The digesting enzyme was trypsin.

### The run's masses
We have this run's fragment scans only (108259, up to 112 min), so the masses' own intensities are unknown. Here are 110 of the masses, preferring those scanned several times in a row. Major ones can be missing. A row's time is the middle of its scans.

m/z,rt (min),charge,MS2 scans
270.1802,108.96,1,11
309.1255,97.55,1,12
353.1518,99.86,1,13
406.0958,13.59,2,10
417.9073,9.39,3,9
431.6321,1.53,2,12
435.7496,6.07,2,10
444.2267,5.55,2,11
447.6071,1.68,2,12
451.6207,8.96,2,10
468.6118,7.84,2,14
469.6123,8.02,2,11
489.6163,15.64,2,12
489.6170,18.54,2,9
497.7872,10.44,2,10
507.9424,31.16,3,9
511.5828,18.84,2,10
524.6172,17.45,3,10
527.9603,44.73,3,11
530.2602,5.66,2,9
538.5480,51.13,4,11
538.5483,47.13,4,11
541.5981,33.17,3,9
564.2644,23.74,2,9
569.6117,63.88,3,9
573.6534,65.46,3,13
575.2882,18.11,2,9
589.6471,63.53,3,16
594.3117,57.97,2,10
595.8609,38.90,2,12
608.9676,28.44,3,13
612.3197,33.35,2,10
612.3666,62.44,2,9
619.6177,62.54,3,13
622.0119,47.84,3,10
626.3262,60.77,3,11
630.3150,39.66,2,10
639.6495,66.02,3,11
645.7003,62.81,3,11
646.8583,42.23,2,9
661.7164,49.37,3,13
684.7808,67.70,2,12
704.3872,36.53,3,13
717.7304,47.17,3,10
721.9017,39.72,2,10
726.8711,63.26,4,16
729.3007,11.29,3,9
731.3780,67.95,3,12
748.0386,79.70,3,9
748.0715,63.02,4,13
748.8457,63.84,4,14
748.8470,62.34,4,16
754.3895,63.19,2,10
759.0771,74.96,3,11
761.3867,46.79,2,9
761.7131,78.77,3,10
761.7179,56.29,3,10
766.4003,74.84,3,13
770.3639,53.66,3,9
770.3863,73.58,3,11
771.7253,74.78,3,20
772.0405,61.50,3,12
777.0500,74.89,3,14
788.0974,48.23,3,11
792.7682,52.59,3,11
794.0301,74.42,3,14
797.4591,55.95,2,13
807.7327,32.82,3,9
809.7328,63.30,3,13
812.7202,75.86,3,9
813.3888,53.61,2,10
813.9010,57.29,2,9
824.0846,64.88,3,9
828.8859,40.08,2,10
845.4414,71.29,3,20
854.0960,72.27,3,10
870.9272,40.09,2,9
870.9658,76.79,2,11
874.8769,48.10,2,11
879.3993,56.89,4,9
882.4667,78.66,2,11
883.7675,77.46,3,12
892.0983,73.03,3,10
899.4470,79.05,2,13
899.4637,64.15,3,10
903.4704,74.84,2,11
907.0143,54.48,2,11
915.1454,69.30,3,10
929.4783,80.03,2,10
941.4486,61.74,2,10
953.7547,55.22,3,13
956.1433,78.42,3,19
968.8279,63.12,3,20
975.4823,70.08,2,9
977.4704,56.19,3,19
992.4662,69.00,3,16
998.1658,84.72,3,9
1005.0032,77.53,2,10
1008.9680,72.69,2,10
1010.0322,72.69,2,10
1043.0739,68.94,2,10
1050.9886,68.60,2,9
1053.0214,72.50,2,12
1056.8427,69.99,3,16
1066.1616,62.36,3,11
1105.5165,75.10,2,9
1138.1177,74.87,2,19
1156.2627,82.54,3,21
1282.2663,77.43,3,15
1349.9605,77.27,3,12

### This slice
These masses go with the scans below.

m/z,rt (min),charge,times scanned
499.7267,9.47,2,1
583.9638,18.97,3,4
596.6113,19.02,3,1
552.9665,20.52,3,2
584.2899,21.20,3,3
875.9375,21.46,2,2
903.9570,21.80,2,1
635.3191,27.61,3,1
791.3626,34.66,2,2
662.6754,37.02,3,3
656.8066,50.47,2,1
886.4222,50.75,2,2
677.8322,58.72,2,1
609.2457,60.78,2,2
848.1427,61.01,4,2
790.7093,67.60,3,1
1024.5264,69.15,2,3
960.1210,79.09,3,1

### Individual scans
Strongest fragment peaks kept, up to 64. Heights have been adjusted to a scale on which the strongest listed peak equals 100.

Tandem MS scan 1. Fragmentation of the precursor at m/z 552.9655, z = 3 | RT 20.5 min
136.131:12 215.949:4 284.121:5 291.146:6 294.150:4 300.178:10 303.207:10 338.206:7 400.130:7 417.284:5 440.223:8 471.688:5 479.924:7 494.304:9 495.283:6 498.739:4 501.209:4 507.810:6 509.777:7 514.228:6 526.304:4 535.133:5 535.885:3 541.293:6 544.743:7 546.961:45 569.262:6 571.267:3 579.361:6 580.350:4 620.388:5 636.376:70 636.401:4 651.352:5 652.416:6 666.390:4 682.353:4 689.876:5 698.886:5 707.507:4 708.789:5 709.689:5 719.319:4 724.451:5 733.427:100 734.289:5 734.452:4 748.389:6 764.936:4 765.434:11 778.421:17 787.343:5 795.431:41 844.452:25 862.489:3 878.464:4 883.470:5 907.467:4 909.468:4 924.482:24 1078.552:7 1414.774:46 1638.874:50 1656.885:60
Peaks accounted for: 579.361 [y4] | 636.376 [y5] | 733.427 [y6] | 862.489 [y7] | 651.352 [y11^2] | 1414.774 [y12] | 795.431 [b7] | 924.482 [b8] | 1078.552 [b10] | 844.452 [y7-18] | 698.886 [y12-18^2] | 338.206 [b3-18] | 494.304 [b4-18] | 778.421 [b7-17] | 907.467 [b8-17] | 546.961 [p-18^3] | 284.121 [int. PAD] | 440.223 [int. RPAD]
Best match: EIIRPADEPGYIKR
Est. probability: 90%

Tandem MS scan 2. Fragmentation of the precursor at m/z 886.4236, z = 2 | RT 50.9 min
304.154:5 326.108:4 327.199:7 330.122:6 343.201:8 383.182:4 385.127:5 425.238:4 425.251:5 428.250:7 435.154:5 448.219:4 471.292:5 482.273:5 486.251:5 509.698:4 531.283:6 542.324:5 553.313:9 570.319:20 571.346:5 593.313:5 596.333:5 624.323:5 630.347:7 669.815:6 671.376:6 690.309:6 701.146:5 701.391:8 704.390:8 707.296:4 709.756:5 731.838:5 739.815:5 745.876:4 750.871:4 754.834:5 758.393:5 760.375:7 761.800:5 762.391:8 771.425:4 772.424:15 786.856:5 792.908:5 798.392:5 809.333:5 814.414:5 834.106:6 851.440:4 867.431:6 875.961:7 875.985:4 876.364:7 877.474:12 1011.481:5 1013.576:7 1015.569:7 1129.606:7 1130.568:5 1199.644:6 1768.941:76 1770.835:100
Peaks accounted for: none
Best match: unidentified

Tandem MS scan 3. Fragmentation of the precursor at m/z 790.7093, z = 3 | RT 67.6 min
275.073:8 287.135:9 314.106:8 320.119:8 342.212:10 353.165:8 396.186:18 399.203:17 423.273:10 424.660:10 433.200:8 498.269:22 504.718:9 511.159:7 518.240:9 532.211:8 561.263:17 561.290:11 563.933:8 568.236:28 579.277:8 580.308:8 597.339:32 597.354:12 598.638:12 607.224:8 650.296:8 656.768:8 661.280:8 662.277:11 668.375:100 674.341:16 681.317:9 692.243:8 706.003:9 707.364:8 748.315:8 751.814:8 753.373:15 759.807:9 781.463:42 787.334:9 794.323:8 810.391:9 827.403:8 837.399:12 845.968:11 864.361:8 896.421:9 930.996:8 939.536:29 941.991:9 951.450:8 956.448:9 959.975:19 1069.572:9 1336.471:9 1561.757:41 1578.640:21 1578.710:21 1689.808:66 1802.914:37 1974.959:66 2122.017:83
Peaks accounted for: 399.203 [y3] | 498.269 [y4] | 597.354 [y5] | 668.375 [y6] | 781.463 [y7] | 939.536 [y9] | 1561.757 [y14] | 1689.808 [y15] | 1802.914 [y16] | 1974.959 [y18] | 2122.017 [y19] | 396.186 [b3] | 568.236 [b5] | 681.317 [b6] | 896.421 [b8] | 580.308 [y5-17]
Best match: TFFGDLQSQDYESAIAVVHSR
Est. probability: 99%

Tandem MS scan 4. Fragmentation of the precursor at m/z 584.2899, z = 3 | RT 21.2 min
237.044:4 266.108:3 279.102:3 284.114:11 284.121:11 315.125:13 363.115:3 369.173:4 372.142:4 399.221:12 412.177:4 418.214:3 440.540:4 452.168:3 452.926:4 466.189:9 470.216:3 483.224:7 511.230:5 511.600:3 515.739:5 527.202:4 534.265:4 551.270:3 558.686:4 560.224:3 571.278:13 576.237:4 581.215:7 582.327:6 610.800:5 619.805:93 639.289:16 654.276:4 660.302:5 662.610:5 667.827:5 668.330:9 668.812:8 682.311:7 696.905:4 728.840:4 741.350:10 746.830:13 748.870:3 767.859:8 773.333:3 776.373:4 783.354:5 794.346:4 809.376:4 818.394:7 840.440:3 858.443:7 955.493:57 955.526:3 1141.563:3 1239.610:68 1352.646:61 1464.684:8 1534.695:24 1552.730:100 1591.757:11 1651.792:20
Peaks accounted for: 582.327 [y5] | 858.443 [y7] | 955.493 [y8] | 1141.563 [y10] | 571.278 [y10^2] | 619.805 [y11^2] | 1352.646 [y12] | 741.350 [y13^2] | 1552.730 [y14] | 1651.792 [y15] | 551.270 [y15^3] | 399.221 [b4] | 840.440 [y7-18] | 534.265 [y9-17^2] | 610.800 [y11-18^2] | 667.827 [y12-18^2] | 1464.684 [y13-17] | 767.859 [y14-18^2] | 284.121 [int. PGE] | 315.125 [int. AQ[+0.9840]N] | 412.177 [int. AQ[+0.9840]NP] | 511.230 [int. PEFH]
Best match: VVAQ[+0.9840]NPGEPEFHQAVK
Est. probability: 95%

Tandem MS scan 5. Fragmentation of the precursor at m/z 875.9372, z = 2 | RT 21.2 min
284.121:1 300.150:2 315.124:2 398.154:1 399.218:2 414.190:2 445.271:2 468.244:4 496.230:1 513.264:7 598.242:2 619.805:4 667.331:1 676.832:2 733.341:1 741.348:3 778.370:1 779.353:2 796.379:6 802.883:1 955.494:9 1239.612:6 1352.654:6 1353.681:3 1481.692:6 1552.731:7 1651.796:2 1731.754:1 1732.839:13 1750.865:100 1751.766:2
The same neutral mass as scan 4, at another charge and at about the same time. The peaks in common include scan 4's b4, y8, y11^2, y12, y13^2, y14 and y15.
Peaks accounted for: 445.271 [y4] | 955.494 [y8] | 619.805 [y11^2] | 1352.654 [y12] | 676.832 [y12^2] | 1481.692 [y13] | 741.348 [y13^2] | 1552.731 [y14] | 1651.796 [y15] | 399.218 [b4] | 513.264 [b5] | 667.331 [b7] | 796.379 [b8] | 802.883 [b15^2] | 496.230 [b5-17] | 778.370 [b8-18] | 779.353 [b8-17] | 1750.865 [p] | 284.121 [int. PGE]
Best match: VVAQ[+0.9840]NPGEPEFHQAVK
Est. probability: 99%

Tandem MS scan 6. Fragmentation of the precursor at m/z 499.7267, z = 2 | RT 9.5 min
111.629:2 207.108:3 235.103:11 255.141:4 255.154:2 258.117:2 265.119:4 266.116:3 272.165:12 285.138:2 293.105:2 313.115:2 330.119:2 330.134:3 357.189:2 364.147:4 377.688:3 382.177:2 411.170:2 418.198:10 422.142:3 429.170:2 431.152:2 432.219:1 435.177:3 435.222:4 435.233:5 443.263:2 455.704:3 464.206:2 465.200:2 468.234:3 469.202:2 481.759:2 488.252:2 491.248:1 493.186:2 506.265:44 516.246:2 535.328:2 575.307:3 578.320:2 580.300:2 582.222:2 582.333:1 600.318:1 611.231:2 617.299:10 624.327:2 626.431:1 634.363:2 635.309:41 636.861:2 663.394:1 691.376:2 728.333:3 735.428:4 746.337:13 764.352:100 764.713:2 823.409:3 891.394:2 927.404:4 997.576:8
Peaks accounted for: 272.165 [y2] | 435.233 [y3] | 506.265 [y4] | 635.309 [y5] | 764.352 [y6] | 927.404 [y7] | 464.206 [y7^2] | 235.103 [b2] | 364.147 [b3] | 493.186 [b4] | 255.141 [y2-17] | 418.198 [y3-17] | 488.252 [y4-18] | 617.299 [y5-18] | 746.337 [y6-18] | 455.704 [y7-17^2] | 207.108 [a2]
Best match: AYEEAYPR
Est. probability: 99%

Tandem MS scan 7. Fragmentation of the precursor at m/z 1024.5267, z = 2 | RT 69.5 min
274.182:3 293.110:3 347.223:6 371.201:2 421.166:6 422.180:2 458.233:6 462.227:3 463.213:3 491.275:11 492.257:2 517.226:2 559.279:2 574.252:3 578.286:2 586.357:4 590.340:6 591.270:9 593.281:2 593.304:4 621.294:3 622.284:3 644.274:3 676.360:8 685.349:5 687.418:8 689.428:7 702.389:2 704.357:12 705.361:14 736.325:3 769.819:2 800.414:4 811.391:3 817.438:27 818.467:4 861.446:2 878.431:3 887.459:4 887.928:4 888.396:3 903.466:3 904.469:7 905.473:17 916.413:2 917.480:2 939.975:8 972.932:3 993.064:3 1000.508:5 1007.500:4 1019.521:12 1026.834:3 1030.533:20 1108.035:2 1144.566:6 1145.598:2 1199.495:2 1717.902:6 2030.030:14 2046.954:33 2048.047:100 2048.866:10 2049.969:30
Peaks accounted for: 347.223 [y3] | 491.275 [y5] | 590.340 [y6] | 689.428 [y7] | 818.467 [y8] | 1030.533 [y10] | 1144.566 [y11] | 463.213 [b4] | 591.270 [b5] | 704.357 [b6] | 817.438 [b7] | 904.469 [b8] | 458.233 [y9-18^2] | 574.252 [b5-17] | 800.414 [b7-17] | 887.459 [b8-17] | 1000.508 [b9-18] | 676.360 [a6] | 421.166 [int. YEQ]
Best match: GIYEQLLSNPDEVVSGTVK
Est. probability: 99%

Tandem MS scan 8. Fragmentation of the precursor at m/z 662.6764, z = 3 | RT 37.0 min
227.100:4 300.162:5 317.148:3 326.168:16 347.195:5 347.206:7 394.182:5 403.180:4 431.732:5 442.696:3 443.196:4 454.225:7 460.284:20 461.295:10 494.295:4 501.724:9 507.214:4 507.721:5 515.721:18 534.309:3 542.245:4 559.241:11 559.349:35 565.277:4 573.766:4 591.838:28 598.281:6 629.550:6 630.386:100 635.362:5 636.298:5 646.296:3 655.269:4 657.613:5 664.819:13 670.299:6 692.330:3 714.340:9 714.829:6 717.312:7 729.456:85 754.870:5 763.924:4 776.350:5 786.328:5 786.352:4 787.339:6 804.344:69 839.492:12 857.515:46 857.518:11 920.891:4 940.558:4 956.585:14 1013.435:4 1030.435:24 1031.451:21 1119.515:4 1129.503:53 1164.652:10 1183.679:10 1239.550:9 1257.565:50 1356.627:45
Peaks accounted for: 347.206 [y3] | 460.284 [y4] | 559.349 [y5] | 630.386 [y6] | 729.456 [y7] | 857.518 [y8] | 956.585 [y9] | 591.838 [y11^2] | 635.362 [y12^2] | 559.241 [b5] | 717.312 [b7] | 804.344 [b8] | 1030.435 [b10] | 515.721 [b10^2] | 1129.503 [b11] | 1257.565 [b12] | 1356.627 [b13] | 714.340 [b14^2] | 839.492 [y8-18] | 534.309 [y10-18^2] | 1164.652 [y11-18] | 786.328 [b8-18] | 442.696 [b9-17^2] | 507.214 [b10-17^2] | 1239.550 [b12-18] | 670.299 [b13-17^2] | 754.870 [b15-18^2] | 776.350 [a8] | 227.100 [int. PE] | 326.168 [int. PEV] | 454.225 [int. PEVQ] | 443.196 [b9-17^2+i]
Best match: RTEGDTGSPEVQVAVLTAR
Est. probability: 99%

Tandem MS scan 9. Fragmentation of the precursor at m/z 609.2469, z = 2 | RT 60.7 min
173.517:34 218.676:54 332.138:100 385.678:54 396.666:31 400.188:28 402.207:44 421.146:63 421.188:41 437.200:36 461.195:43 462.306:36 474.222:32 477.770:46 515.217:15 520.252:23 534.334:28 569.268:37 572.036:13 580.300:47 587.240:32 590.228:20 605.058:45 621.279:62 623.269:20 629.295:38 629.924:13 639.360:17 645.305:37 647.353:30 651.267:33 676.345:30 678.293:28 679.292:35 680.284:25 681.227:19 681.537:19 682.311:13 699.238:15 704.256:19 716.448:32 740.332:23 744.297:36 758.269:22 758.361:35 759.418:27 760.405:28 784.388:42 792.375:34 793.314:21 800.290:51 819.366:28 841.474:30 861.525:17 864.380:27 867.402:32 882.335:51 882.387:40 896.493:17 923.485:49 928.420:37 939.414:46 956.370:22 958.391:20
Peaks accounted for: 682.311 [y6] | 939.414 [y8] | 699.238 [b5] | 956.370 [b8] | 681.227 [b5-18]
Best match: DYPC[+57.0215]YVTGWG
Est. probability: 65%

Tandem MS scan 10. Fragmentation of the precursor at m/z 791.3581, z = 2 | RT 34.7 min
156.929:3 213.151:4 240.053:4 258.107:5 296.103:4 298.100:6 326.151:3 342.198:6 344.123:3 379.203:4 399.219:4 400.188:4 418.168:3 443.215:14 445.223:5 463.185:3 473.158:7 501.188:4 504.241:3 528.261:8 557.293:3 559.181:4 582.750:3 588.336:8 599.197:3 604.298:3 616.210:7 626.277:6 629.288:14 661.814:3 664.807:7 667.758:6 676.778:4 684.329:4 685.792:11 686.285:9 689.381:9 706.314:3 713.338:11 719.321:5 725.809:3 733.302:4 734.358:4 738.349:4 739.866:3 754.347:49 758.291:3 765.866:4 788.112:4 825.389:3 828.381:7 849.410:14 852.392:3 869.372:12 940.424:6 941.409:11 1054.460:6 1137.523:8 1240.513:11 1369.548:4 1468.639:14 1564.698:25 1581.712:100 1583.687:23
Peaks accounted for: 379.203 [y3] | 754.347 [y6] | 869.372 [y7] | 940.424 [y8] | 1054.460 [y9] | 1240.513 [y11] | 1369.548 [y12] | 1468.639 [y13] | 342.198 [b3] | 399.219 [b4] | 528.261 [b5] | 713.338 [b7] | 828.381 [b8] | 676.778 [y12-17^2] | 725.809 [y13-18^2] | 1581.712 [p]
Best match: LVEGENADPDYFGR
Est. probability: 99%

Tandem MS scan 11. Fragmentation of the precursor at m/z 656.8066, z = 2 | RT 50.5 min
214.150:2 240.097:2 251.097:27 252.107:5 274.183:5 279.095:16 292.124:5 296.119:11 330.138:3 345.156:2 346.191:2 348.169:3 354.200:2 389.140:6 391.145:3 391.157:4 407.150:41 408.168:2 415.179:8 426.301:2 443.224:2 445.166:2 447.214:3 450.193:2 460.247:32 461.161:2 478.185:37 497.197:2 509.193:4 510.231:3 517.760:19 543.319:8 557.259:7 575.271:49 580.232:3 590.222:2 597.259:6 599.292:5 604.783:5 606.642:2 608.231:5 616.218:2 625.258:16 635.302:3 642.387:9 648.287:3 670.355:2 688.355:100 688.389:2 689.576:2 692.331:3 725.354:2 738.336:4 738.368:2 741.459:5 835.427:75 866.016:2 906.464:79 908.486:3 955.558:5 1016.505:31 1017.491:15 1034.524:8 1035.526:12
Peaks accounted for: 274.183 [y2] | 460.247 [y4] | 575.271 [y5] | 688.355 [y6] | 835.427 [y7] | 906.464 [y8] | 1034.524 [y9] | 517.760 [y9^2] | 599.292 [y10^2] | 279.095 [b2] | 407.150 [b3] | 478.185 [b4] | 625.258 [b5] | 738.336 [b6] | 443.224 [y4-17] | 557.259 [y5-18] | 670.355 [y6-18] | 1016.505 [y9-18] | 1017.491 [y9-17] | 389.140 [b3-18] | 461.161 [b4-17] | 608.231 [b5-17] | 251.097 [a2] | 450.193 [a4] | 597.259 [a5] | 648.287 [p-17^2] | 292.124 [int. YQ] | 415.179 [int. LDGE] | 510.231 [int. YQAF]
Best match: DYQAFLDGEVR
Est. probability: 99%

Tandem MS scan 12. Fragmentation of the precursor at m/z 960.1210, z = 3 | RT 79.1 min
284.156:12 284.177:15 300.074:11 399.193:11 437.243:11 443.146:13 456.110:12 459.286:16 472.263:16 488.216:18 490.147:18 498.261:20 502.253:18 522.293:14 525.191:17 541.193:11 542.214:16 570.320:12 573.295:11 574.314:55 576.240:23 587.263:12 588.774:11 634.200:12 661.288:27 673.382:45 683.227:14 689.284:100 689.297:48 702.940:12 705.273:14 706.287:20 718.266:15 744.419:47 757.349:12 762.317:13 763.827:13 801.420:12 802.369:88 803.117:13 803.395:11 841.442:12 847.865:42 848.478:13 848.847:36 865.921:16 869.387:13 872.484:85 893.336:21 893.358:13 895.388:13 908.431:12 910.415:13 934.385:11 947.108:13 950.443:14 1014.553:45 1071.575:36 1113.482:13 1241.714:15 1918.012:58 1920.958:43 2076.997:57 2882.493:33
Peaks accounted for: 459.286 [y5] | 574.314 [y6] | 673.382 [y7] | 744.419 [y8] | 872.484 [y9] | 472.263 [y10^2] | 1014.553 [y11] | 1071.575 [y12] | 865.921 [y18^2] | 2076.997 [y21] | 542.214 [b5] | 689.284 [b6] | 802.369 [b7] | 525.191 [b5-17] | 661.288 [a6]
Best match: SDNPQFIFAQNDEMGLGAAQAVDAAGLK
Est. probability: 90%

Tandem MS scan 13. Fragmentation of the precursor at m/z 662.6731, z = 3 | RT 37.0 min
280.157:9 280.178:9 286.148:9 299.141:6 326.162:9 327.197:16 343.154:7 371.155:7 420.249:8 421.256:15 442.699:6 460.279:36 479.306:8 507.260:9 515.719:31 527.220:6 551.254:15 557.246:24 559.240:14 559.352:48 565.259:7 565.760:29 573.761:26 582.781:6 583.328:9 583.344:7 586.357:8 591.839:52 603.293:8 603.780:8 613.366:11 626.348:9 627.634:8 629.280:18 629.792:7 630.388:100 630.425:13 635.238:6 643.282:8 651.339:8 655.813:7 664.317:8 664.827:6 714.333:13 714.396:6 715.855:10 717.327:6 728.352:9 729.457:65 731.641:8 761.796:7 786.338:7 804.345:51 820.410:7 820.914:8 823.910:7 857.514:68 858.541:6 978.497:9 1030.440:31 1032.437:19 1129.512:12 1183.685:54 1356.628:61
Same precursor as scan 8 and at about the same time. Recurring here: scan 8's b13, b14^2, y4, y5, y6, y7, y8 and y11^2.
Peaks accounted for: 460.279 [y4] | 559.352 [y5] | 280.178 [y5^2] | 630.388 [y6] | 729.457 [y7] | 857.514 [y8] | 591.839 [y11^2] | 714.396 [y14^2] | 559.240 [b5] | 717.327 [b7] | 804.345 [b8] | 1030.440 [b10] | 515.719 [b10^2] | 1129.512 [b11] | 565.259 [b11^2] | 629.280 [b12^2] | 1356.628 [b13] | 714.333 [b14^2] | 820.410 [b16^2] | 613.366 [y6-17] | 420.249 [y8-18^2] | 583.328 [y11-17^2] | 626.348 [y12-18^2] | 786.338 [b8-18] | 442.699 [b9-17^2] | 327.197 [int. VQV] | 371.155 [int. GSPE] | 820.914 [b16^2+i]
Best match: RTEGDTGSPEVQVAVLTAR
Est. probability: 99%

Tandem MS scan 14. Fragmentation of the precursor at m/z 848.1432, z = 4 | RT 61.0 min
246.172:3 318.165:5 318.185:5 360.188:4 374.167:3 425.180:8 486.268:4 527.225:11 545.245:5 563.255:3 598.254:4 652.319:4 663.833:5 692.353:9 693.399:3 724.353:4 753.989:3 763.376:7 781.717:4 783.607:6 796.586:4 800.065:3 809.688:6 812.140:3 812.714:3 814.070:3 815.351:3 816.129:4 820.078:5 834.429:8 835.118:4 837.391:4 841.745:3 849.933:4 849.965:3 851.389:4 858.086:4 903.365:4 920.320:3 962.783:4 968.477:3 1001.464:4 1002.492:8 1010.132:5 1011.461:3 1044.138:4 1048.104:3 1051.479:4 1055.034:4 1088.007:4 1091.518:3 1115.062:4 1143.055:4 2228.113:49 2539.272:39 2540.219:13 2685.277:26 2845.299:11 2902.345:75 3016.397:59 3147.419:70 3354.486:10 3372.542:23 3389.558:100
Peaks accounted for: 318.165 [y5^2] | 692.353 [y6] | 763.376 [y7] | 834.429 [y8] | 663.833 [y13^2] | 2228.113 [y21] | 781.717 [y22^3] | 2685.277 [y25] | 2845.299 [y26] | 3016.397 [y28] | 3147.419 [y29] | 374.167 [b3] | 545.245 [b5] | 2902.345 [b27] | 527.225 [b5-18] | 3389.558 [p]
Best match: ELMNGC[+57.0215]DNLDPKFSEEAIGHNALAAGFQGQR
Est. probability: 90%

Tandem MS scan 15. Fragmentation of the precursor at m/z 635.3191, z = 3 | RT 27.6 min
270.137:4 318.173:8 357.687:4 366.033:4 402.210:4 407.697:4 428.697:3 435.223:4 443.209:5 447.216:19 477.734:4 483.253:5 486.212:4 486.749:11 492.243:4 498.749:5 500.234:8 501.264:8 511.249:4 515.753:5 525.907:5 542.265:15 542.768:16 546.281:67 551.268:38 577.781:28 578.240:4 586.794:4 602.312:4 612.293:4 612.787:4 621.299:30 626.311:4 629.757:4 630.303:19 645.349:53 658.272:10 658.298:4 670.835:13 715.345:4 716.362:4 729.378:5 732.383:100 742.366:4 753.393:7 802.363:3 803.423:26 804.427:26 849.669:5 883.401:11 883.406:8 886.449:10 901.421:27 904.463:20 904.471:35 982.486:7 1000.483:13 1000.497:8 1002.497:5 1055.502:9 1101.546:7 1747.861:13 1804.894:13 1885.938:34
Peaks accounted for: 318.173 [y3] | 447.216 [y4] | 546.281 [y5] | 645.349 [y6] | 732.383 [y7] | 803.423 [y8] | 402.210 [y8^2] | 904.471 [y9] | 1747.861 [y17] | 1804.894 [y18] | 500.234 [b5] | 407.697 [b8^2] | 901.421 [b9] | 1000.497 [b10] | 1101.546 [b11] | 551.268 [b11^2] | 586.794 [b12^2] | 630.303 [b13^2] | 729.378 [b15^2] | 715.345 [y7-17] | 357.687 [y7-18^2] | 886.449 [y9-18] | 883.406 [b9-18] | 982.486 [b10-18] | 492.243 [b10-17^2] | 542.265 [b11-18^2] | 542.768 [b11-17^2] | 577.781 [b12-18^2] | 621.299 [b13-18^2] | 670.835 [b14-18^2] | 804.427 [y8+i]
Best match: VGEDVKDASVTASVVENGK
Est. probability: 99%

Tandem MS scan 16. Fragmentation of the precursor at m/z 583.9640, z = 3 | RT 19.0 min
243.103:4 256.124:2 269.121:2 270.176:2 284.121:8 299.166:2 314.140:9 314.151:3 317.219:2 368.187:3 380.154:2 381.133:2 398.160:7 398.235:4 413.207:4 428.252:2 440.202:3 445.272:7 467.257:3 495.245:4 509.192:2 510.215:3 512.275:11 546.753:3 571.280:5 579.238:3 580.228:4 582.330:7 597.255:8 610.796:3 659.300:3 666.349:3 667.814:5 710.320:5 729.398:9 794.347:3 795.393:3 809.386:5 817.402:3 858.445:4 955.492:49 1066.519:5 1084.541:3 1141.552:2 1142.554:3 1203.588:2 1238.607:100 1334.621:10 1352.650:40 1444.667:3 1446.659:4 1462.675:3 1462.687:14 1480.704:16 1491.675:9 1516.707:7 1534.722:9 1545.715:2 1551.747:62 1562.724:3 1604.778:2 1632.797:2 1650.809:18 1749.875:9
Compared with scan 4, this peptide measures about 0.98 Da lighter. Recurring here: scan 4's y5, y7, y8, y10, y10^2 and y12. Shifted by that mass: that scan's b4 to 398.235, y14 to 1551.747, y15 to 1650.809.
Peaks accounted for: 317.219 [y3] | 445.272 [y4] | 582.330 [y5] | 729.398 [y6] | 858.445 [y7] | 955.492 [y8] | 1084.541 [y9] | 1141.552 [y10] | 571.280 [y10^2] | 1238.607 [y11] | 1352.650 [y12] | 1480.704 [y13] | 1551.747 [y14] | 1650.809 [y15] | 270.176 [b3] | 398.235 [b4] | 512.275 [b5] | 666.349 [b7] | 795.393 [b8] | 428.252 [y4-17] | 1066.519 [y9-18] | 610.796 [y11-18^2] | 1334.621 [y12-18] | 667.814 [y12-18^2] | 1462.687 [y13-18] | 1534.722 [y14-17] | 1632.797 [y15-18] | 817.402 [y15-17^2] | 495.245 [b5-17] | 1749.875 [p] | 269.121 [int. NPG] | 284.121 [int. PGE] | 398.160 [int. NPGE] | 510.215 [int. PGEPE] | 710.320 [int. PEFHQA]
Best match: VVAQNPGEPEFHQAVK
Est. probability: 99%

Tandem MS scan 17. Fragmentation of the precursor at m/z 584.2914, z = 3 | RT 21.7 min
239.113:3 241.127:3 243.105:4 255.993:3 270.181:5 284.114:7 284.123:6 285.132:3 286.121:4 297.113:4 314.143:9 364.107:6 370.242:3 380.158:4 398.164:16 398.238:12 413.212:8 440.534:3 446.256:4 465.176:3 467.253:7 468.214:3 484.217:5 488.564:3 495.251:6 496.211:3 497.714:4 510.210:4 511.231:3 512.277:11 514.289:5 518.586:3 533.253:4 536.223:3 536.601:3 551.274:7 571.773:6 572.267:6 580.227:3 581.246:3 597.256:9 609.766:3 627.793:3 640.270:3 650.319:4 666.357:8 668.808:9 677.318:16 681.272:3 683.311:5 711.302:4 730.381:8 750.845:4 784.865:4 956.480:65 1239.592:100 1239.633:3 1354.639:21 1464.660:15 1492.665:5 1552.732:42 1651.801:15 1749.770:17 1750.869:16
The same precursor as scan 4. A modification may sit on another residue here, which would move the fragments between the two sites. The peaks in common include scan 4's y14, y15 and y15^3.
Peaks accounted for: 446.256 [y4] | 730.381 [y6] | 956.480 [y8] | 571.773 [y10^2] | 1239.592 [y11] | 677.318 [y12^2] | 1552.732 [y14] | 1651.801 [y15] | 551.274 [y15^3] | 270.181 [b3] | 398.238 [b4] | 512.277 [b5] | 666.357 [b7] | 668.808 [y12-17^2] | 1464.660 [y13-17] | 495.251 [b5-17] | 370.242 [a4] | 1750.869 [p] | 243.105 [int. QN] | 284.123 [int. PGE] | 285.132 [int. FH] | 314.143 [int. AQN] | 398.164 [int. NPGE] | 413.212 [int. VAQN] | 511.231 [int. PEFH] | 640.270 [int. PEFHQ[+0.9840]] | 711.302 [int. PEFHQ[+0.9840]A]
Best match: VVAQNPGEPEFHQ[+0.9840]AVK
Est. probability: 90%

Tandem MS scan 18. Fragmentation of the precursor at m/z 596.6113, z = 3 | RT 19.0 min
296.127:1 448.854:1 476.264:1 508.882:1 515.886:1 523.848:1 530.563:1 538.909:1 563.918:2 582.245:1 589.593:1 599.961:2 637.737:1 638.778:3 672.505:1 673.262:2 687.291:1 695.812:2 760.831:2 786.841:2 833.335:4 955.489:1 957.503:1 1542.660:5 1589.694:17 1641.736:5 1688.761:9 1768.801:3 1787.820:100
Peaks accounted for: 955.489 [y8] | 638.778 [y11^2] | 695.812 [y12^2] | 1589.694 [y14] | 1688.761 [y15] | 833.335 [b8] | 1542.660 [b14] | 1641.736 [b15] | 687.291 [y12-17^2] | 786.841 [y14-17^2] | 1787.820 [p]
Best match: VVAQNPGEPEFHQAVK with a calcium ion in place of two protons (+37.947 Da); the site is not settled
Est. probability: 40%

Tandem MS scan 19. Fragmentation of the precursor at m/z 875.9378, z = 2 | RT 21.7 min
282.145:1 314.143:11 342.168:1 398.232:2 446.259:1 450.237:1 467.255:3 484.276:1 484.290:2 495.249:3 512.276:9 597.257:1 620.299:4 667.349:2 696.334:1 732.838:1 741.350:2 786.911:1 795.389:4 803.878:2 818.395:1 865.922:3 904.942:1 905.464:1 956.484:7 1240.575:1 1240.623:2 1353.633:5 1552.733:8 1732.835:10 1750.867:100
The same neutral mass as scan 17, at another charge and at about the same time. The peaks in common include scan 17's b4, b5, y4, y8 and y14.
Peaks accounted for: 446.259 [y4] | 956.484 [y8] | 620.299 [y11^2] | 1353.633 [y12] | 741.350 [y13^2] | 1552.733 [y14] | 398.232 [b4] | 512.276 [b5] | 795.389 [b8] | 732.838 [y13-17^2] | 495.249 [b5-17] | 1750.867 [p] | 314.143 [int. AQN]
Best match: VVAQNPGEPEFHQ[+0.9840]AVK
Est. probability: 85%

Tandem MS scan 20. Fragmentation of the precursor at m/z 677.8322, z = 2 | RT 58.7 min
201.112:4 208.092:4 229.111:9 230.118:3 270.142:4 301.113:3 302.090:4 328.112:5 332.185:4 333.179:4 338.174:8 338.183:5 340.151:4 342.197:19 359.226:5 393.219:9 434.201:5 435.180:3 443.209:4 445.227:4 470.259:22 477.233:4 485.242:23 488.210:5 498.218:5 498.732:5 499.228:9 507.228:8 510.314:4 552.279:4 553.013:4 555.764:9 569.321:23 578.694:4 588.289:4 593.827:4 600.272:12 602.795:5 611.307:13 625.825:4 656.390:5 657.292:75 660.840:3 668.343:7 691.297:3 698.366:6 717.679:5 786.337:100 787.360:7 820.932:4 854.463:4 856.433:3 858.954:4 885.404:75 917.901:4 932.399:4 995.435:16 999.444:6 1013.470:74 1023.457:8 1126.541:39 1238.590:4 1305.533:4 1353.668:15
Peaks accounted for: 338.183 [y2] | 485.242 [y3] | 600.272 [y4] | 657.292 [y5] | 786.337 [y6] | 885.404 [y7] | 443.209 [y7^2] | 1013.470 [y8] | 507.228 [y8^2] | 1126.541 [y9] | 342.197 [b3] | 470.259 [b4] | 569.321 [b5] | 698.366 [b6] | 434.201 [y7-18^2] | 995.435 [y8-18] | 498.732 [y8-17^2] | 611.307 [y10-18^2]
Best match: DLIQVEGDFYR
Est. probability: 99%

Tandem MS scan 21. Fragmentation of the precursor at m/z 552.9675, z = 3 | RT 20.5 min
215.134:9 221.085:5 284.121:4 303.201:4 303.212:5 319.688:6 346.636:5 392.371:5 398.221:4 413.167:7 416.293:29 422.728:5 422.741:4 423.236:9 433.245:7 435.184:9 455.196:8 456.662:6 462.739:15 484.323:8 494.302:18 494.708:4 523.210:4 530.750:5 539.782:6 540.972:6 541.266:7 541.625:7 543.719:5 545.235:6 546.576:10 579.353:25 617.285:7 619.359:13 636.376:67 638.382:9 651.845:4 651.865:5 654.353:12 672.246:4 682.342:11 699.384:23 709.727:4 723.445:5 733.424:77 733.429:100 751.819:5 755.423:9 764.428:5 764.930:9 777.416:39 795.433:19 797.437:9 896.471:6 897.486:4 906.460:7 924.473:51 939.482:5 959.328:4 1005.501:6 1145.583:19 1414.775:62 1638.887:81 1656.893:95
Same precursor as scan 1 and at about the same time. The peaks in common include scan 1's b7, b8, y4, y5, y6 and y12.
Peaks accounted for: 303.212 [y2] | 416.293 [y3] | 579.353 [y4] | 636.376 [y5] | 733.429 [y6] | 1145.583 [y10] | 1414.775 [y12] | 764.428 [y13^2] | 795.433 [b7] | 398.221 [b7^2] | 924.473 [b8] | 462.739 [b8^2] | 539.782 [b10^2] | 619.359 [y5-17] | 422.741 [y7-18^2] | 699.384 [y12-17^2] | 755.423 [y13-18^2] | 494.302 [b4-18] | 777.416 [b7-18] | 906.460 [b8-18] | 215.134 [a2] | 896.471 [a8] | 1656.893 [p] | 284.121 [int. PAD] | 413.167 [int. PADE] | 764.930 [y13^2+i]
Best match: EIIRPADEPGYIKR
Est. probability: 99%

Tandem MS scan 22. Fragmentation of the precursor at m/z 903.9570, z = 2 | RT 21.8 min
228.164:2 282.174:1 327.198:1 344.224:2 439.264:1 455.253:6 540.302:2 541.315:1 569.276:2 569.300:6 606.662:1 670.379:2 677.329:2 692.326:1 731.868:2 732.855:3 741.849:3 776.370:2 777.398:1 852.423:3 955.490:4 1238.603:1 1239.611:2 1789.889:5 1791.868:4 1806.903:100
Peaks accounted for: 955.490 [y8] | 1238.603 [y11] | 776.370 [y14^2] | 327.198 [b3] | 455.253 [b4] | 569.300 [b5] | 852.423 [b8] | 1806.903 [p] | 1239.611 [y11+i]
Best match: [+57.0215]-VVAQNPGEPEFHQAVK
Est. probability: 40%

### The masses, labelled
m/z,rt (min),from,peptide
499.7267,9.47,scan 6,AYEEAYPR
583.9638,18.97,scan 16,VVAQNPGEPEFHQAVK
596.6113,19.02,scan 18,VVAQNPGEPEFHQAVK with a calcium ion in place of two protons (+37.947 Da) (unlocalised) (only a guess)
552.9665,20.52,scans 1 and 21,EIIRPADEPGYIKR
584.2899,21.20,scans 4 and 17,VVAQ[+0.9840]NPGEPEFHQAVK
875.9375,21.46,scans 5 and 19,VVAQ[+0.9840]NPGEPEFHQAVK
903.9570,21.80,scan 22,[+57.0215]-VVAQNPGEPEFHQAVK (only a guess)
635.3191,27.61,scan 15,VGEDVKDASVTASVVENGK
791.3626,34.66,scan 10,LVEGENADPDYFGR
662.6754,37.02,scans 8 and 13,RTEGDTGSPEVQVAVLTAR
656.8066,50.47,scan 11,DYQAFLDGEVR
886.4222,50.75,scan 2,not assigned
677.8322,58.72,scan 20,DLIQVEGDFYR
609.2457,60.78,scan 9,DYPC[+57.0215]YVTGWG (uncertain)
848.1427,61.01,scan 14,ELMNGC[+57.0215]DNLDPKFSEEAIGHNALAAGFQGQR
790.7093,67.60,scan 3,TFFGDLQSQDYESAIAVVHSR
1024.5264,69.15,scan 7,GIYEQLLSNPDEVVSGTVK
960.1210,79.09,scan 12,SDNPQFIFAQNDEMGLGAAQAVDAAGLK